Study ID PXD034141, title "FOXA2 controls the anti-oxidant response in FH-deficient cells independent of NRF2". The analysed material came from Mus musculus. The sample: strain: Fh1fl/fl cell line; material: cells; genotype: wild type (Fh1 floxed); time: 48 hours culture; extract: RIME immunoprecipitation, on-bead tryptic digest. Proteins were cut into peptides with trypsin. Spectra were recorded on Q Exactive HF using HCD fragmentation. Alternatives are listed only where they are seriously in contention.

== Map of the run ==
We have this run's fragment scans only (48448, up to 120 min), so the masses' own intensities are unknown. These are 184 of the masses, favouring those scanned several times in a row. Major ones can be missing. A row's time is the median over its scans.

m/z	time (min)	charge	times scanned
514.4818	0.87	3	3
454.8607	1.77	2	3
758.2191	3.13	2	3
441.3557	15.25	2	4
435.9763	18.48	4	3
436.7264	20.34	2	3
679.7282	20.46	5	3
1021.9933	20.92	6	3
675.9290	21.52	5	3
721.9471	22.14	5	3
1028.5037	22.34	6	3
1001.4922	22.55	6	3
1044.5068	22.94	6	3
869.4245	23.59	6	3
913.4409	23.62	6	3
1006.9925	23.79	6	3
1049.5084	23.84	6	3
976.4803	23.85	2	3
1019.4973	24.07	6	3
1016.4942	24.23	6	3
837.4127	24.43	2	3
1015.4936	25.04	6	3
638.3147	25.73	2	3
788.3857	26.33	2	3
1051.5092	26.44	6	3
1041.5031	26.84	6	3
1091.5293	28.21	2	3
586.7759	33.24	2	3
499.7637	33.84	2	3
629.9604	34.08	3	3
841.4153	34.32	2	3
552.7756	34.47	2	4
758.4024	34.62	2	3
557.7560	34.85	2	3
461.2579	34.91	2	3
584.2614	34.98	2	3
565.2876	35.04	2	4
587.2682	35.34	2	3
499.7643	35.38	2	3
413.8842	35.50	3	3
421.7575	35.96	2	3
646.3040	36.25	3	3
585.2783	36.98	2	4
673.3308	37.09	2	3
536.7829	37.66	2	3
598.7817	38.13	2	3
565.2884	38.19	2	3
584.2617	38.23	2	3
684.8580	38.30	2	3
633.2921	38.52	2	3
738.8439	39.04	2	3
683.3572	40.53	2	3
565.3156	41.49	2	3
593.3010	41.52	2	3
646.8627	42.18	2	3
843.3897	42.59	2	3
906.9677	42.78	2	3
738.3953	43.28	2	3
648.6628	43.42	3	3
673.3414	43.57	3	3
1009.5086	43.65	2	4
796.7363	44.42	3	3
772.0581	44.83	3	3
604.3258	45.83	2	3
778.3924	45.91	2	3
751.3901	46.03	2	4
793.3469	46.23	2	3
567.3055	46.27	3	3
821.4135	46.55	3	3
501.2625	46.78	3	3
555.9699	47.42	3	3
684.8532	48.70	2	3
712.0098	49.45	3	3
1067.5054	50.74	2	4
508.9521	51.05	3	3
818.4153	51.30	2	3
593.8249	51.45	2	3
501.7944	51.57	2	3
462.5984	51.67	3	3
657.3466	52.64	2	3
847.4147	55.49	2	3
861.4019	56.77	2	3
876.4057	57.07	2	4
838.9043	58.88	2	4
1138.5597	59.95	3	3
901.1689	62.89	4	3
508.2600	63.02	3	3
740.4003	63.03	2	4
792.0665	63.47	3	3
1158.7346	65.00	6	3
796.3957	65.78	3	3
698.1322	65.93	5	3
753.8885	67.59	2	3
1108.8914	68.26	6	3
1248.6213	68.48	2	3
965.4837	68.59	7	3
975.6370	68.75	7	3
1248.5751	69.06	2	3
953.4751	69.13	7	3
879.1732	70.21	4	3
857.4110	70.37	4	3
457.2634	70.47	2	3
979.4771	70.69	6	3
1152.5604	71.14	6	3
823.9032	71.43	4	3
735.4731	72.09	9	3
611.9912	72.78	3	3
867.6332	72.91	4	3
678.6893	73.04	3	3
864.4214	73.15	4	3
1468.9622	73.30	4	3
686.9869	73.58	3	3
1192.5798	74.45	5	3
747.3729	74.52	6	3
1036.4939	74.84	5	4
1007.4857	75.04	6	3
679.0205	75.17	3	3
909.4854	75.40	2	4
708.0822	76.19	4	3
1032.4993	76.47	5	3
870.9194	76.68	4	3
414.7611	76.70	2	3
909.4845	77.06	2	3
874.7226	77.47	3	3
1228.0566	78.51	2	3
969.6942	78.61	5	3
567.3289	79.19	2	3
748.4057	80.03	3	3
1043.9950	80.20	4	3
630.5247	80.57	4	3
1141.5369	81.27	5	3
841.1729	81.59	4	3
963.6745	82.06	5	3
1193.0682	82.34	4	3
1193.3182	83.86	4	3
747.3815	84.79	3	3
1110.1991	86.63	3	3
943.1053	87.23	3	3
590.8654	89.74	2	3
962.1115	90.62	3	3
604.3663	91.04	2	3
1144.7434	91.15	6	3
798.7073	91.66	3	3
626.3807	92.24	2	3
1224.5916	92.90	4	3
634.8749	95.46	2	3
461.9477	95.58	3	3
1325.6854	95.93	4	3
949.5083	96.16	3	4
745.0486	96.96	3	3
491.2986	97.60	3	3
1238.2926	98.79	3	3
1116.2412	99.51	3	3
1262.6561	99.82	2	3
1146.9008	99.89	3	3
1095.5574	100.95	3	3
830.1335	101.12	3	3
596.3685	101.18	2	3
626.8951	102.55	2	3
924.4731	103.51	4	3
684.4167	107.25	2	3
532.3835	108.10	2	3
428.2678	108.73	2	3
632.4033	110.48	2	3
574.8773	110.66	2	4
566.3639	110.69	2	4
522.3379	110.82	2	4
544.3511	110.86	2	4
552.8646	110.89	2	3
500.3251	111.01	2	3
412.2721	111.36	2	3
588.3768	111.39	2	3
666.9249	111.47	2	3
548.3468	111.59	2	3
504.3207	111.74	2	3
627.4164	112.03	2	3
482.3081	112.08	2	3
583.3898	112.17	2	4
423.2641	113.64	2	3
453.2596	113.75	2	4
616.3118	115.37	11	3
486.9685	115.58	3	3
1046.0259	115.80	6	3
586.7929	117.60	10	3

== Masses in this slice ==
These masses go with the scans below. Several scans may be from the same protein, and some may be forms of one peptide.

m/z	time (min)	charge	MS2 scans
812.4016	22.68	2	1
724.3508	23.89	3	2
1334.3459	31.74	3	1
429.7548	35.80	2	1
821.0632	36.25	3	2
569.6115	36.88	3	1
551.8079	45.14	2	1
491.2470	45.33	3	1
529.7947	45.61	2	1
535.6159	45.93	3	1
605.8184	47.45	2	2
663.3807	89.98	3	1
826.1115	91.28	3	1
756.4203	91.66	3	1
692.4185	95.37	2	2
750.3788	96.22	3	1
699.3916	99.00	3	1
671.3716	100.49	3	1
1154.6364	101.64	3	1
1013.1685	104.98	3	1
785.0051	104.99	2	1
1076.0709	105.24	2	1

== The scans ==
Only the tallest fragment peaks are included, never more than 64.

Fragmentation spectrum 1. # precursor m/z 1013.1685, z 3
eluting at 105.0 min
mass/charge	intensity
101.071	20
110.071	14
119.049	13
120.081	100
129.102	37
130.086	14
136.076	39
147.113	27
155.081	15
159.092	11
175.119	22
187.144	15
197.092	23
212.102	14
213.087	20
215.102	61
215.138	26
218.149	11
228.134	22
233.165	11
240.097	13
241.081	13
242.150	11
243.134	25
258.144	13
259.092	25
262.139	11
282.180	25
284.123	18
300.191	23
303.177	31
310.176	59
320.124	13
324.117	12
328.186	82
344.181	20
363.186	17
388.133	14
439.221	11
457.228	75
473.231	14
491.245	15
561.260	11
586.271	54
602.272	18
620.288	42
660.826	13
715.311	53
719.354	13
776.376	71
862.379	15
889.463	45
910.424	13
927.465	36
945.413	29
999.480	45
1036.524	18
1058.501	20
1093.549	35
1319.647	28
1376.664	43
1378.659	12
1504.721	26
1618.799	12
Ions assigned: imm. Q at 101.071, imm. F at 120.081, y1-H2O at 129.102, y1-NH3 at 130.086, y1 at 147.113, internal-GP at 155.081, internal-TL-CO at 187.144, b2-H2O at 197.092, b2 at 215.102, internal-TL at 215.138, internal-EE-H2O at 241.081, internal-LGA at 242.150, internal-LE at 243.134, internal-TGV at 258.144, internal-EE at 259.092, y2 at 262.139, internal-GPE at 284.123, a3 at 300.191, b3-H2O at 310.176, b3 at 328.186, internal-TLE at 344.181, y3 at 363.186, internal-EEE at 388.133, b4-H2O at 439.221, b4 at 457.228, y4-H2O at 473.231, y4 at 491.245, b5 at 586.271, y5-H2O at 602.272, y5 at 620.288, b6 at 715.311, y6 at 719.354, y7 at 776.376, b7 at 862.379, y8 at 889.463, b8-H2O at 945.413, y9 at 1036.524, b9-H2O at 1058.501, y10 at 1093.549, y12 at 1319.647, y13 at 1376.664, y15 at 1504.721
Assignment: [+42.0106]-ATLEEEFTLSTGVLGAGPEGFLGVEQTDK, 99%
From: Nucleolar protein 11 (Nol11, Q8BJW5)

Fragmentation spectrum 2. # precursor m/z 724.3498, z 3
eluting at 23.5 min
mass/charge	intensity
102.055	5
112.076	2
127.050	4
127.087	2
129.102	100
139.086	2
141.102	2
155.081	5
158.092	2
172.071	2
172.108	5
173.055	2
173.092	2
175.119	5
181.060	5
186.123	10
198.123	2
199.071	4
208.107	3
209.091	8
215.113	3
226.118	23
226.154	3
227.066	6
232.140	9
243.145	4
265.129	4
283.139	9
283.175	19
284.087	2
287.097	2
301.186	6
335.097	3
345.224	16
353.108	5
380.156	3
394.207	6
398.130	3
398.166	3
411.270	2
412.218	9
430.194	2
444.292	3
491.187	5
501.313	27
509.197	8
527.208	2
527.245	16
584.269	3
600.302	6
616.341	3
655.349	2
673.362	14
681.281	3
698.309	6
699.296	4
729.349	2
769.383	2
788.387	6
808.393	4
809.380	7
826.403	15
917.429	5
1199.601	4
Ions assigned: no assignments
Assignment: no peptide assigned

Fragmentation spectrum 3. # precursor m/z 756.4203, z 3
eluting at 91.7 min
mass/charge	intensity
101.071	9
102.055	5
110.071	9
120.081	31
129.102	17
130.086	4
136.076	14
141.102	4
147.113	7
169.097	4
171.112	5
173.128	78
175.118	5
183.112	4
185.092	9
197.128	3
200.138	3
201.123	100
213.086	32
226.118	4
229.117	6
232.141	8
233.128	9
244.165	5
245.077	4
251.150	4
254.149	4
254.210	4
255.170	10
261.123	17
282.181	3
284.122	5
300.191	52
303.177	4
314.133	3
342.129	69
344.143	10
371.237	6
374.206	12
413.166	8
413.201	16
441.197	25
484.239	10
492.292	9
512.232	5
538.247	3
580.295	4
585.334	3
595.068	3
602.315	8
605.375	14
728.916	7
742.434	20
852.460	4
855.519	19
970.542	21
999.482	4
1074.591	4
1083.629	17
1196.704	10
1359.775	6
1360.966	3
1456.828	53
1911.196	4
Ions assigned: imm. E at 102.055, imm. H at 110.071, imm. F at 120.081, imm. Y at 136.076, internal-AP-CO at 141.102, internal-AP at 169.097, internal-VA at 171.112, a2 at 173.128, y1 at 175.118, b2-H2O at 183.112, internal-PD-CO at 185.092, internal-VP at 197.128, b2 at 201.123, internal-PD at 213.086, internal-EV at 229.117, y2 at 232.141, internal-PY-CO at 233.128, internal-DE at 245.077, internal-LH at 251.150, internal-PY at 261.123, b3-H2O at 282.181, internal-APD at 284.122, b3 at 300.191, internal-PDE at 342.129, internal-DEV at 344.143, internal-PYL at 374.206, internal-APDE at 413.166, internal-PDEV at 441.197, y4 at 492.292, internal-PDEVP at 538.247, internal-PYLLD at 602.315, y5 at 605.375, y12^2 at 728.916, y6 at 742.434, y7 at 855.519, y8 at 970.542, y9 at 1083.629, y10 at 1196.704, y11 at 1359.775, y12 at 1456.828
Assignment: SLVAPDEVPYLLDLHLFLGR, 99%
From: ATP-dependent RNA helicase DDX54 (Ddx54, Q8K4L0)

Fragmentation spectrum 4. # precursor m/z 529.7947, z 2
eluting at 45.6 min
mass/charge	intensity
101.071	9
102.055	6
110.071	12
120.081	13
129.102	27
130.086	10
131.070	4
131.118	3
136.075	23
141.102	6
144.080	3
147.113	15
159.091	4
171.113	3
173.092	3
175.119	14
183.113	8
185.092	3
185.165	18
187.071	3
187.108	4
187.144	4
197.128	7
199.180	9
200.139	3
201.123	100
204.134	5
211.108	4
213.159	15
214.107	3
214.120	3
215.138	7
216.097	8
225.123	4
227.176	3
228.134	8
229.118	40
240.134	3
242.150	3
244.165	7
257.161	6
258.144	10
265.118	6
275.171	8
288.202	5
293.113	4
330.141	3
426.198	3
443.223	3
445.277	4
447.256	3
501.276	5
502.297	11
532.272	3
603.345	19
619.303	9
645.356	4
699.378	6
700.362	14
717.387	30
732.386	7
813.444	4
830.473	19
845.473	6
Ions assigned: imm. Q at 101.071, y1-H2O at 129.102, y1-NH3 at 130.086, y1 at 147.113, internal-GL at 171.113, internal-LL-CO at 199.180, internal-LN-CO at 200.139, a2 at 201.123, b2-H2O at 211.108, internal-NT at 216.097, internal-LL at 227.176, internal-LN at 228.134, b2 at 229.118, internal-LQ at 242.150, y2-H2O at 257.161, y2-NH3 at 258.144, y2 at 275.171, internal-NTGG at 330.141, y4 at 445.277, y5 at 502.297, y6 at 603.345, y7-H2O at 699.378, y7-NH3 at 700.362, y7 at 717.387, y8-NH3 at 813.444, y8 at 830.473
Assignment: DLLNTGGLQK, 99%
From: Plakophilin-2 (Pkp2, Q9CQ73)

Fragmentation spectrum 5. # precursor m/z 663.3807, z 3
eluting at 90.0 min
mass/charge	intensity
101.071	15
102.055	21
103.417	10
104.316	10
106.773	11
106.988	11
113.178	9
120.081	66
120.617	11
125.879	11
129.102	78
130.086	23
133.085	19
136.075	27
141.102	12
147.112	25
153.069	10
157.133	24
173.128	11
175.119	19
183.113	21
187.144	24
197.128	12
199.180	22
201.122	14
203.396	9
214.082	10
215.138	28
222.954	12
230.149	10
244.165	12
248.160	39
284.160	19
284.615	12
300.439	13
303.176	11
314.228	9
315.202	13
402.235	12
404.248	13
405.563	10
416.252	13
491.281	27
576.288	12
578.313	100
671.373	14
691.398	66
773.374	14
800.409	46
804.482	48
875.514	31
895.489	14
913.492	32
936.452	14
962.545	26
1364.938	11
Ions assigned: imm. Q at 101.071, imm. E at 102.055, y1-H2O at 129.102, y1-NH3 at 130.086, y1 at 147.112, internal-SL-CO at 173.128, internal-SL-H2O at 183.113, a2 at 187.144, b2-H2O at 197.128, internal-SL at 201.122, b2 at 215.138, y2-H2O at 230.149, y2 at 248.160, b3-H2O at 284.160, y4 at 404.248, y5 at 491.281, y6 at 578.313, b6 at 671.373, y7 at 691.398, b7 at 800.409, y8 at 804.482, y9 at 875.514, b8-H2O at 895.489, b8 at 913.492, y10 at 962.545
Assignment: LTSLQQELLSALLSSGVTK, 99%
From: Hepatocyte nuclear factor 1-beta (Hnf1b, P27889)

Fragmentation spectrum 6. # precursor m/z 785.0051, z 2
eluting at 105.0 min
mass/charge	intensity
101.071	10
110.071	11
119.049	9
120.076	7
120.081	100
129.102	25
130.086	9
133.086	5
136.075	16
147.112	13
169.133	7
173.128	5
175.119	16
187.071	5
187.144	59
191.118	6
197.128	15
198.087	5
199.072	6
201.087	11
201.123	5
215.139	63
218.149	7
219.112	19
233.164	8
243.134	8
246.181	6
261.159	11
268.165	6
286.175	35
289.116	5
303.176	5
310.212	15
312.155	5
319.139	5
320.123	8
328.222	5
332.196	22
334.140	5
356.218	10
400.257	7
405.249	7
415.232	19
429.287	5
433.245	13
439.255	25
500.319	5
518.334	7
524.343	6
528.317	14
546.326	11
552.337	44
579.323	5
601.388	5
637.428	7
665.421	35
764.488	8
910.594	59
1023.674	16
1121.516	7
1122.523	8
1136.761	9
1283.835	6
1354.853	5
Ions assigned: imm. F at 120.081, y1-H2O at 129.102, y1-NH3 at 130.086, y1 at 147.112, a2 at 187.144, internal-AF-CO at 191.118, b2-H2O at 197.128, b2 at 215.139, internal-AF at 219.112, internal-FL-CO at 233.164, internal-IE at 243.134, y2 at 246.181, internal-FL at 261.159, b3-H2O at 268.165, b3 at 286.175, internal-IPV at 310.212, internal-LAF at 332.196, internal-IEL at 356.218, a4 at 405.249, b4-H2O at 415.232, b4 at 433.245, internal-PVIE at 439.255, a5 at 518.334, b5-H2O at 528.317, b5 at 546.326, internal-PVIEL at 552.337, y5 at 601.388, internal-PVIELI at 665.421, y8 at 910.594, y9 at 1023.674, y10 at 1136.761, y11 at 1283.835, y12 at 1354.853
Assignment: TLAFLIPVIELIVK, 99%
From: ATP-dependent RNA helicase DDX18 (Ddx18, Q8K363)

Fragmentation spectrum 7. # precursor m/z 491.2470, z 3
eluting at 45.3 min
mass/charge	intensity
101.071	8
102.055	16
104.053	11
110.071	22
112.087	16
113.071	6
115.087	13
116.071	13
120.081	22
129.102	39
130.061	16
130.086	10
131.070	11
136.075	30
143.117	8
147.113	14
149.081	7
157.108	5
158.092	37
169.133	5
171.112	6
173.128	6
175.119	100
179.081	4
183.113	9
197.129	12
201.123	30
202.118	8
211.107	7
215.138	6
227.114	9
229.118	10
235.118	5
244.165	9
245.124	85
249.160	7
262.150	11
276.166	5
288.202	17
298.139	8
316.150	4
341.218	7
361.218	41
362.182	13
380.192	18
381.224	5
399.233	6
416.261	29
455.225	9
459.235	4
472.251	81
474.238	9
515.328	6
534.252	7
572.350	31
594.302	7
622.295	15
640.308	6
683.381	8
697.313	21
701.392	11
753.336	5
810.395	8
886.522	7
Ions assigned: imm. Q at 101.071, a1 at 102.055, imm. M at 104.053, imm. H at 110.071, imm. R-NH3 at 112.087, imm. Y at 136.075, y1-H2O at 157.108, y1-NH3 at 158.092, y1 at 175.119, a2 at 215.138, y2 at 288.202, internal-VQI at 341.218, b3-H2O at 362.182, b3 at 380.192, y3-NH3 at 399.233, y3 at 416.261, b4-H2O at 459.235, y4 at 515.328, y5 at 572.350, b5-H2O at 622.295, b5 at 640.308, y6-H2O at 683.381, y6 at 701.392, b6-H2O at 753.336
Assignment: ELHPYMEGVQIR, 99%
From: Nucleolar pre-ribosomal-associated protein 1 (Urb1, Q571H0)

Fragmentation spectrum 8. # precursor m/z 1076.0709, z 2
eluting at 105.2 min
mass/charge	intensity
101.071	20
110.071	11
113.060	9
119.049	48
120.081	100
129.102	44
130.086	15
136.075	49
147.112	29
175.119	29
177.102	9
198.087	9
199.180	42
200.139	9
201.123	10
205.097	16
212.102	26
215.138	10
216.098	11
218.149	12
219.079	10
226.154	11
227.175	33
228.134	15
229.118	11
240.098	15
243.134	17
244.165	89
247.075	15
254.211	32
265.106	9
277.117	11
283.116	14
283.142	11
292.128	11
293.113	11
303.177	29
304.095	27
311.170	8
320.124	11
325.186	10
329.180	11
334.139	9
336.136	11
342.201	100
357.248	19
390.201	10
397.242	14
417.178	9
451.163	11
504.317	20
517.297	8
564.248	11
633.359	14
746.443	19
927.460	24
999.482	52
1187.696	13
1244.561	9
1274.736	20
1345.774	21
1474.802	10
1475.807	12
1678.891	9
Ions assigned: imm. F at 120.081, y1-H2O at 129.102, y1-NH3 at 130.086, y1 at 147.112, internal-GF-CO at 177.102, internal-NT-H2O at 198.087, a2 at 199.180, internal-IN-CO at 200.139, internal-SI at 201.123, internal-GF at 205.097, internal-TI at 215.138, internal-NT at 216.098, internal-DM-CO at 219.079, y2-H2O at 226.154, b2 at 227.175, internal-IN at 228.134, internal-LD at 229.118, internal-LE at 243.134, y2 at 244.165, internal-DM at 247.075, internal-FE at 277.117, internal-DMG at 304.095, internal-INT-H2O at 311.170, internal-INT at 329.180, internal-GFE at 334.139, internal-MGF at 336.136, b3 at 342.201, y3 at 357.248, internal-LEF at 390.201, internal-LDMG at 417.178, internal-DMGF at 451.163, y4 at 504.317, y5 at 633.359, y6 at 746.443, y10 at 1187.696, y11 at 1274.736, y12 at 1345.774, y13 at 1474.802, y13 M+1 at 1475.807, y15 at 1678.891
Assignment: LLDMGFEASINTILEFLPK, 99%
From: ATP-dependent RNA helicase DDX55 (Ddx55, Q6ZPL9)

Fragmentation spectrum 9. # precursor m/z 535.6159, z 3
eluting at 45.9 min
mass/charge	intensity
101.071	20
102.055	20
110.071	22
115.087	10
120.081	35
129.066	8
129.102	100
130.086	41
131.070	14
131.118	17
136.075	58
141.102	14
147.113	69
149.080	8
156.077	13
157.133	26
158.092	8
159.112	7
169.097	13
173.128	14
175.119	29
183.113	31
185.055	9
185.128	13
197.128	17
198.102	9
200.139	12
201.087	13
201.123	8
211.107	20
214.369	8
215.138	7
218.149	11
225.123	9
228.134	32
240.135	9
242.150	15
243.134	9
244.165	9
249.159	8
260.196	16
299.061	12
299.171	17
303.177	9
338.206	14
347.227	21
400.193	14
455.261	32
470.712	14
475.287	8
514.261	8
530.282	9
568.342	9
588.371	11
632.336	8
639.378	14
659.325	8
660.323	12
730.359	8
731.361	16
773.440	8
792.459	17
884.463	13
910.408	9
Ions assigned: no assignments
Assignment: no reliable match

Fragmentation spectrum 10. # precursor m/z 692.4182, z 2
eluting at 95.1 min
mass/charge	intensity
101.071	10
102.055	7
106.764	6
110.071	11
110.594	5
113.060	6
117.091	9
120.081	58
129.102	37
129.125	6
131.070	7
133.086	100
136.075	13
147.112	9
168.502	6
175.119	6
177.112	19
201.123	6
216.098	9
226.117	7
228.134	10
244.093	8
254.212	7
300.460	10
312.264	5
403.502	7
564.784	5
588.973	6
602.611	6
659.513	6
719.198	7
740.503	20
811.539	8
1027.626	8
Ions assigned: no assignments
Assignment: not identified

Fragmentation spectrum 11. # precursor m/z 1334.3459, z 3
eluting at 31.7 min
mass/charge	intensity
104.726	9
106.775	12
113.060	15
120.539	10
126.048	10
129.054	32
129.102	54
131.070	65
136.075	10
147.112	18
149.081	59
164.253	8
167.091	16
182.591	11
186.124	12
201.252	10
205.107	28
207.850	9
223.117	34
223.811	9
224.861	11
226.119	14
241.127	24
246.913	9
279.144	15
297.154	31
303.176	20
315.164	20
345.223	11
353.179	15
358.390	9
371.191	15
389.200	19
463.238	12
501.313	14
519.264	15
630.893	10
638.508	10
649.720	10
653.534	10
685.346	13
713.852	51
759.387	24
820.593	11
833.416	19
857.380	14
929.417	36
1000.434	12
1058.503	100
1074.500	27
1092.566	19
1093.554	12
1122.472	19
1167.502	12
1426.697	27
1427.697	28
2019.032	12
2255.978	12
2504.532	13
Ions assigned: no assignments
Assignment: no peptide assigned

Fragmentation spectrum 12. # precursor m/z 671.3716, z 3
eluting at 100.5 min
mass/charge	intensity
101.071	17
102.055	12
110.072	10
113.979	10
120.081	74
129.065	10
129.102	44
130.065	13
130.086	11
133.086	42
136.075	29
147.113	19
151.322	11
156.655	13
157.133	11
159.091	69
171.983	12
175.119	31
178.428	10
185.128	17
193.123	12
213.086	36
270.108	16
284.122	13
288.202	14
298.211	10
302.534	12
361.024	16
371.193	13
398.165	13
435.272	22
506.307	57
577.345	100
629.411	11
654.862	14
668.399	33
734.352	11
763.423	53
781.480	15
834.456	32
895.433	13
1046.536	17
Ions assigned: imm. Q at 101.071, imm. E at 102.055, imm. F at 120.081, internal-AG at 129.065, a2 at 157.133, imm. W at 159.091, y1 at 175.119, b2 at 185.128, internal-PD at 213.086, internal-GPD at 270.108, internal-PDA at 284.122, y2 at 288.202, b3 at 298.211, internal-LEQ at 371.193, y3 at 435.272, y4 at 506.307, y5 at 577.345, b6 at 668.399, y6 at 763.423, b7 at 781.480, y7 at 834.456, y9 at 1046.536
Assignment: LALEQLLAGGPDAWAAFLR, 99%
From: Protein FAM83D (Fam83d, Q9D7I8)

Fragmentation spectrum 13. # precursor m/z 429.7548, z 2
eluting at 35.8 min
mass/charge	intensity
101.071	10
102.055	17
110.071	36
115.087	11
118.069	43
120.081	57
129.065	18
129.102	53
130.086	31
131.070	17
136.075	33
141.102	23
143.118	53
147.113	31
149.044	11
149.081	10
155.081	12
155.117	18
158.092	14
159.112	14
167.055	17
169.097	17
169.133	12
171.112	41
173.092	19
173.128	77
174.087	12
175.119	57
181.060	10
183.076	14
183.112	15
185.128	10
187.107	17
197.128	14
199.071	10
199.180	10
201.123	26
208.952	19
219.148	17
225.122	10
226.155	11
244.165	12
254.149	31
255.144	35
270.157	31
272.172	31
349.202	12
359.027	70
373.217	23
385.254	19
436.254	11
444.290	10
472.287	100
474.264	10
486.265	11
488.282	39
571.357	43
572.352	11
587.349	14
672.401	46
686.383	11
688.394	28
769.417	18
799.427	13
Ions assigned: y1-NH3 at 158.092, y1 at 175.119, y2-NH3 at 255.144, y2 at 272.172, y3 at 385.254, b5 at 474.264, y5 at 571.357, b6 at 587.349
Assignment: TSVSVLPR, 45%; alternatively SLSVLSPR, 25%
From: Spermatocyte-specific marker protein (1700003O11Rik, Q2V9F5), if the peptide is right

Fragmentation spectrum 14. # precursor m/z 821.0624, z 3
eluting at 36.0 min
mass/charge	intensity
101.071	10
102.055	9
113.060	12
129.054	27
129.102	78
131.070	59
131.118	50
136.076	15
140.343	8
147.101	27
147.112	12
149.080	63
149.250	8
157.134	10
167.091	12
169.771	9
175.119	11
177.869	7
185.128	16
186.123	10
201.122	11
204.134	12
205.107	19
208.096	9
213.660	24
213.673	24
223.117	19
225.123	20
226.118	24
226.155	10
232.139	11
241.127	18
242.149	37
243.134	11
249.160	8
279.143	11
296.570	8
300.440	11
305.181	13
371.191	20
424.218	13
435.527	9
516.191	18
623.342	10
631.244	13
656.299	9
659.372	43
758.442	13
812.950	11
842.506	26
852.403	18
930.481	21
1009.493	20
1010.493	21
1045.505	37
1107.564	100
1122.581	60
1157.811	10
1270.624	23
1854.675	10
Ions assigned: imm. Q at 101.071, imm. E at 102.055, y1-H2O at 129.102, y1 at 147.112, y2-H2O at 186.123, y2 at 204.134, b2-NH3 at 225.123, b2 at 242.149, y3 at 305.181, b3 at 371.191, y6 at 659.372, y7 at 758.442, y9 at 930.481, y10 at 1045.505, y12 at 1270.624
Assignment: LQETSDTSLSQPQN[+0.9840]GDVPKETGK at M+1, 90%
From: ATP-dependent RNA helicase DDX18 (Ddx18, Q8K363)

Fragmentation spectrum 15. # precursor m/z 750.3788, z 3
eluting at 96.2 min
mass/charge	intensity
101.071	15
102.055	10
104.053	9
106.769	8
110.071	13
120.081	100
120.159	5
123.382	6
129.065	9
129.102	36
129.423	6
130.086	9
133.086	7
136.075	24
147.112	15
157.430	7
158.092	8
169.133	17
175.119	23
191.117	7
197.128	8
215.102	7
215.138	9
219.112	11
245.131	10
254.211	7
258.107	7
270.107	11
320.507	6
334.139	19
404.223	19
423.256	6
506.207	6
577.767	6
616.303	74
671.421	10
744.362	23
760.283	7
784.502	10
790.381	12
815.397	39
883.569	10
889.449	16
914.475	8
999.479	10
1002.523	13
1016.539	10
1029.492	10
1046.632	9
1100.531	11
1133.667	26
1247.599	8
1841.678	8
Ions assigned: imm. Q at 101.071, imm. M at 104.053, imm. F at 120.081, y1-NH3 at 158.092, y1 at 175.119, internal-FA-CO at 191.117, internal-VD at 215.102, internal-FA at 219.112, b2 at 245.131, internal-FAD at 334.139, y3 at 404.223, y5 at 616.303, y6 at 744.362, b7 at 790.381, y7 at 815.397, b8 at 889.449, y8 at 914.475, y9 at 1029.492, y10 at 1100.531, y11 at 1247.599
Assignment: MLIAM[+15.9949]VDVIFADVAQPDQTR, 95%
From: rRNA 2'-O-methyltransferase fibrillarin (Fbl, P35550)

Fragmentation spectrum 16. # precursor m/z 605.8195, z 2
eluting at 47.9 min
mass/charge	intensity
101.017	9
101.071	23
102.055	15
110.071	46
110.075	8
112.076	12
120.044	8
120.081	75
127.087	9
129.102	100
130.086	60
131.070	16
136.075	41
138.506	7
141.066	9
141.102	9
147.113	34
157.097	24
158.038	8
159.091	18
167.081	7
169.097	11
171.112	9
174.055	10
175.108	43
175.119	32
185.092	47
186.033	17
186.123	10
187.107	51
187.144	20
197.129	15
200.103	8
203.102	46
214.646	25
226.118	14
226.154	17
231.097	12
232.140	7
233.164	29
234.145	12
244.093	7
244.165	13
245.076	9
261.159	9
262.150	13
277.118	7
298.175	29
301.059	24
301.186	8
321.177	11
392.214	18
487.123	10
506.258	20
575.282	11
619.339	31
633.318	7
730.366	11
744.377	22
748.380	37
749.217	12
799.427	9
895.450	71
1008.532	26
Ions assigned: imm. E at 102.055, imm. F at 120.081, y1-H2O at 129.102, y1-NH3 at 130.086, y1 at 147.113, a2 at 175.108, b2-H2O at 185.092, b2 at 203.102, internal-IF-CO at 233.164, y2 at 234.145, internal-IF at 261.159, internal-FE at 277.118, b3-H2O at 298.175, y3 at 321.177, y4 at 392.214, y5 at 506.258, y6 at 619.339, y7-H2O at 730.366, y7 at 748.380, y8 at 895.450, y9 at 1008.532
Assignment: TTIFEINASSK, 99%
From: ATP-dependent RNA helicase DDX54 (Ddx54, Q8K4L0)

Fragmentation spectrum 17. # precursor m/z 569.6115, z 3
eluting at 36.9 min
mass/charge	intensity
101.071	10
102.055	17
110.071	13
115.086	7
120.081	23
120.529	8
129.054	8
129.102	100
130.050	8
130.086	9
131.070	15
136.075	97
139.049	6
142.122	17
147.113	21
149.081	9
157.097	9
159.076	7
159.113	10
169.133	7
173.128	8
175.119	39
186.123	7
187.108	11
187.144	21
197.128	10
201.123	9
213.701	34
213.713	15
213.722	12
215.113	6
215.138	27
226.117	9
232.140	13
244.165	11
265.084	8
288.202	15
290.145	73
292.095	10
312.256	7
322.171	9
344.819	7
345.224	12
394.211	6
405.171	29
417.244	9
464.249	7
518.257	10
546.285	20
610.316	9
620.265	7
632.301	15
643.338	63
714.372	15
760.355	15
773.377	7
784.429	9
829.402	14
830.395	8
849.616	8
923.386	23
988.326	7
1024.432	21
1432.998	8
Ions assigned: imm. Q at 101.071, a1 at 102.055, imm. Y at 136.075, y1 at 175.119, a2 at 215.138, y2 at 288.202, y5^2 at 322.171, y3 at 417.244, y4 at 546.285, b5-H2O at 610.316, y5 at 643.338, y6 at 714.372, b6-H2O at 773.377, y7 at 829.402
Assignment: ELKEQYSDAPEEIR, 99%
From: Neuroguidin (Ngdn, Q9DB96)

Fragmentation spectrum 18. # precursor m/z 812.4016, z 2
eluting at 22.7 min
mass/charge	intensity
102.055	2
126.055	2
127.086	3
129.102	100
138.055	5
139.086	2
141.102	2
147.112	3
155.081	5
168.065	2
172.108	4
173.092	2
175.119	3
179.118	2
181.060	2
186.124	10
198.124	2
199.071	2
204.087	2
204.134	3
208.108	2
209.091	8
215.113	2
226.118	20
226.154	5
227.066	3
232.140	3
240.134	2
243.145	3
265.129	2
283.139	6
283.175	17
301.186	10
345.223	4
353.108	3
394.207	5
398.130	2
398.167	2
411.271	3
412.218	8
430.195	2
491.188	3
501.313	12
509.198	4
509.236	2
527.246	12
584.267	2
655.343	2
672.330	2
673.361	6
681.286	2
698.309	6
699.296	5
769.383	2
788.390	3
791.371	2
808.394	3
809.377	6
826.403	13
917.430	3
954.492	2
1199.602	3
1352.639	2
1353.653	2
Ions assigned: a2 at 127.086, b2 at 155.081, y1 at 175.119, a3 at 198.124, b3-H2O at 208.108, y2-NH3 at 215.113, b3 at 226.118, y2 at 232.140, b4-H2O at 265.129, b4 at 283.139, b5 at 398.167, b6-NH3 at 509.236, b8-NH3 at 681.286, b8 at 698.309
Assignment: GPAGDKGDRGPPGLDGR at M+2, 80%
From: Collagen alpha-1(VII) chain (Col7a1, Q63870), if the peptide is right

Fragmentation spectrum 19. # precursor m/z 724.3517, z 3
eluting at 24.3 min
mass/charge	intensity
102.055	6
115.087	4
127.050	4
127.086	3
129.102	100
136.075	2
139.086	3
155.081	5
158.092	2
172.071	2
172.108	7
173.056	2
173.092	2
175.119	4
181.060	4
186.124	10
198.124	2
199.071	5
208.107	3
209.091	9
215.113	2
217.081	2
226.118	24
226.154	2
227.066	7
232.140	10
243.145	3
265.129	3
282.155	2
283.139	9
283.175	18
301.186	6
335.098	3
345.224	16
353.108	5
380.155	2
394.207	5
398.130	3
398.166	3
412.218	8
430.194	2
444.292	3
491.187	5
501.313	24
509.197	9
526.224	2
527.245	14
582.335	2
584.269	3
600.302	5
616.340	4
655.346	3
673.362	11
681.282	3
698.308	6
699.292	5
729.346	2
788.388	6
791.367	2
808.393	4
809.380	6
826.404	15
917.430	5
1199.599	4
Ions assigned: no assignments
Assignment: no reliable match

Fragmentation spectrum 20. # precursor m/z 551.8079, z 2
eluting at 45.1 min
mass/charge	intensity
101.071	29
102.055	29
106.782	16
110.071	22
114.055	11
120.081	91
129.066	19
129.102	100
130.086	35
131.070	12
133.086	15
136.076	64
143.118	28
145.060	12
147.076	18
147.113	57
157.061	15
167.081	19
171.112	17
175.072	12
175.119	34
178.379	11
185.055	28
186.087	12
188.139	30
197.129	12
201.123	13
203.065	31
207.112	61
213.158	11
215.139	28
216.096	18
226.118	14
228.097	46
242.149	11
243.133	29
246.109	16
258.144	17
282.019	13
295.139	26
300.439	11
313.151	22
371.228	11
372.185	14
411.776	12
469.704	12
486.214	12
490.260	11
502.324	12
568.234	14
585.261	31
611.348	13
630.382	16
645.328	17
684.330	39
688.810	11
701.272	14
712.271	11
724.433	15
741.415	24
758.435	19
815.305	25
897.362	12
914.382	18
Ions assigned: no assignments
Assignment: unknown

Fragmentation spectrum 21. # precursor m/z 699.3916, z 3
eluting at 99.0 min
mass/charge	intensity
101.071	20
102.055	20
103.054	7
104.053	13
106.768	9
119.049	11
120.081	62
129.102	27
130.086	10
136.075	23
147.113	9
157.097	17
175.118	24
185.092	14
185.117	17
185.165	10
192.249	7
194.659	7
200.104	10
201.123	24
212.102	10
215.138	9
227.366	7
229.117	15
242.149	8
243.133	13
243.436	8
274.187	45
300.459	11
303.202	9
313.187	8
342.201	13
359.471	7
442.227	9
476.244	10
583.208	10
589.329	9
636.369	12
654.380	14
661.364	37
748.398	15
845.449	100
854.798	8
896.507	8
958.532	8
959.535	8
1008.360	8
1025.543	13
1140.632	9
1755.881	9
Ions assigned: imm. Q at 101.071, a1 at 102.055, imm. F at 120.081, y1-H2O at 129.102, y1-NH3 at 130.086, y1 at 147.113, internal-GV at 157.097, internal-PS at 185.092, internal-QA at 200.104, a2 at 201.123, internal-PN at 212.102, internal-LE-CO at 215.138, b2 at 229.117, internal-IQ at 242.149, internal-LE at 243.133, y3 at 303.202, internal-IQA at 313.187, b3 at 342.201, internal-QALE at 442.227, b6-H2O at 636.369, b6 at 654.380, y6 at 661.364, y7 at 748.398, y8 at 845.449, b8 at 896.507, y9 at 958.532, y9 M+1 at 959.535, b9 at 1025.543
Assignment: EVLIQALEELLPSPNFGVK, 99%
From: Hepatocyte nuclear factor 1-beta (Hnf1b, P27889)

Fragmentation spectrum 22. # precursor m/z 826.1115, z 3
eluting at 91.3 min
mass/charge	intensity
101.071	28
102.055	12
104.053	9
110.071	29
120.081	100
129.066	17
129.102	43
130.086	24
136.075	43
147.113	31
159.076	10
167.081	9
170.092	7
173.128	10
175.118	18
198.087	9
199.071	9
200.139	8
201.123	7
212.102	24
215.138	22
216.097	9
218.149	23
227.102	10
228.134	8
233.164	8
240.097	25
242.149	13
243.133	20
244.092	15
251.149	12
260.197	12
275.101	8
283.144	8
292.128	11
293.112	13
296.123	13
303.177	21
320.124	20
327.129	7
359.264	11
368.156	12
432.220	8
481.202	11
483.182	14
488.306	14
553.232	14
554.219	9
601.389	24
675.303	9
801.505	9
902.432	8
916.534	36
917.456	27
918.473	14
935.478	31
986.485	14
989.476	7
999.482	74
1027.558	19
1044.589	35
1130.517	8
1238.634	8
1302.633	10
Ions assigned: imm. Q at 101.071, a1 at 102.055, imm. H at 110.071, y1-H2O at 129.102, y1-NH3 at 130.086, y1 at 147.113, a2 at 215.138, b2 at 243.133, y2 at 260.197, y3 at 359.264, internal-HLDD at 481.202, y4 at 488.306, y5 at 601.389, y7 at 801.505, y8 at 916.534, b8 at 935.478, y9-NH3 at 1027.558, y9 at 1044.589
Assignment: ELLVHLDDPESAIQDTVLEVLK, 90%
From: Dynein axonemal assembly factor 5 (Dnaaf5, B9EJR8)

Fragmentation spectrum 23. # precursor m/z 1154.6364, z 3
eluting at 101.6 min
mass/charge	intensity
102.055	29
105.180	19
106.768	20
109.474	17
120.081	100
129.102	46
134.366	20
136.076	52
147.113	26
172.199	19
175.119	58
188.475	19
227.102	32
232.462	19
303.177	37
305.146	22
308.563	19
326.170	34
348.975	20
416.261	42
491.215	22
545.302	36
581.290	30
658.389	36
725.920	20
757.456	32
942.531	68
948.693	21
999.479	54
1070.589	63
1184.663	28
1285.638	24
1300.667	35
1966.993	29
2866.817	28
Ions assigned: imm. E at 102.055, imm. Y at 136.076, y1 at 175.119, y2 at 303.177, internal-PEV at 326.170, y3 at 416.261, y4 at 545.302, internal-PASPEV at 581.290, y5 at 658.389, y6 at 757.456, y8 at 942.531, y9 at 1070.589, b11 at 1300.667
Assignment: TPELLENLYNLPASPEVVVAQLQGQVLELQR at M+1, 85%
From: CDK5 regulatory subunit-associated protein 2 (Cdk5rap2, Q8K389)

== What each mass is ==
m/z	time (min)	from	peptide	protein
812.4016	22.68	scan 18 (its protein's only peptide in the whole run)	GPAGDKGDRGPPGLDGR at M+2 (uncertain)	Col7a1, if the peptide is right (rests on one peptide)
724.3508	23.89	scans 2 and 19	unassigned	-
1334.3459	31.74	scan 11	unassigned	-
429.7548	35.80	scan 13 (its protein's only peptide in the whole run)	TSVSVLPR (only a guess)	Spermatocyte-specific marker protein (Q2V9F5), if the peptide is right (rests on one peptide)
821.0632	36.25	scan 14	LQETSDTSLSQPQN[+0.9840]GDVPKETGK at M+1	Ddx18
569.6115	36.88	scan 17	ELKEQYSDAPEEIR	Ngdn
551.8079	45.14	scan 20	unassigned	-
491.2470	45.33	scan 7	ELHPYMEGVQIR	Urb1
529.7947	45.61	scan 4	DLLNTGGLQK	Pkp2
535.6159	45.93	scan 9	unassigned	-
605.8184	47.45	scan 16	TTIFEINASSK	Ddx54
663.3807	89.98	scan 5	LTSLQQELLSALLSSGVTK	Hnf1b
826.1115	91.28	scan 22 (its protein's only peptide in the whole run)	ELLVHLDDPESAIQDTVLEVLK	Dnaaf5 (rests on one peptide)
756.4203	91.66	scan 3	SLVAPDEVPYLLDLHLFLGR	Ddx54
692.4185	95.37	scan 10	unassigned	-
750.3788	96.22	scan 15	MLIAM[+15.9949]VDVIFADVAQPDQTR	Fbl
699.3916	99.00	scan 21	EVLIQALEELLPSPNFGVK	Hnf1b
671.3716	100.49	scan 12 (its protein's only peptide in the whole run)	LALEQLLAGGPDAWAAFLR	Fam83d (rests on one peptide)
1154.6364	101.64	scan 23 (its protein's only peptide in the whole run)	TPELLENLYNLPASPEVVVAQLQGQVLELQR at M+1	Cdk5rap2 (rests on one peptide)
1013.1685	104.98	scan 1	[+42.0106]-ATLEEEFTLSTGVLGAGPEGFLGVEQTDK	Nol11
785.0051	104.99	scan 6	TLAFLIPVIELIVK	Ddx18
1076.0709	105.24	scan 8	LLDMGFEASINTILEFLPK	Ddx55

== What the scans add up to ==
- Scans 3 and 16: 2 peptides of ATP-dependent RNA helicase DDX54 (Ddx54, Q8K4L0). These scans cover residues 439-458 and 574-584 of its 874 residues.
- Scans 5 and 21: 2 peptides of Hepatocyte nuclear factor 1-beta (Hnf1b, P27889). These scans cover residues 5-42 of its 558 residues.
- Scans 6 and 14: 2 peptides of ATP-dependent RNA helicase DDX18 (Ddx18, Q8K363). These scans cover residues 27-49 and 220-233 of its 660 residues.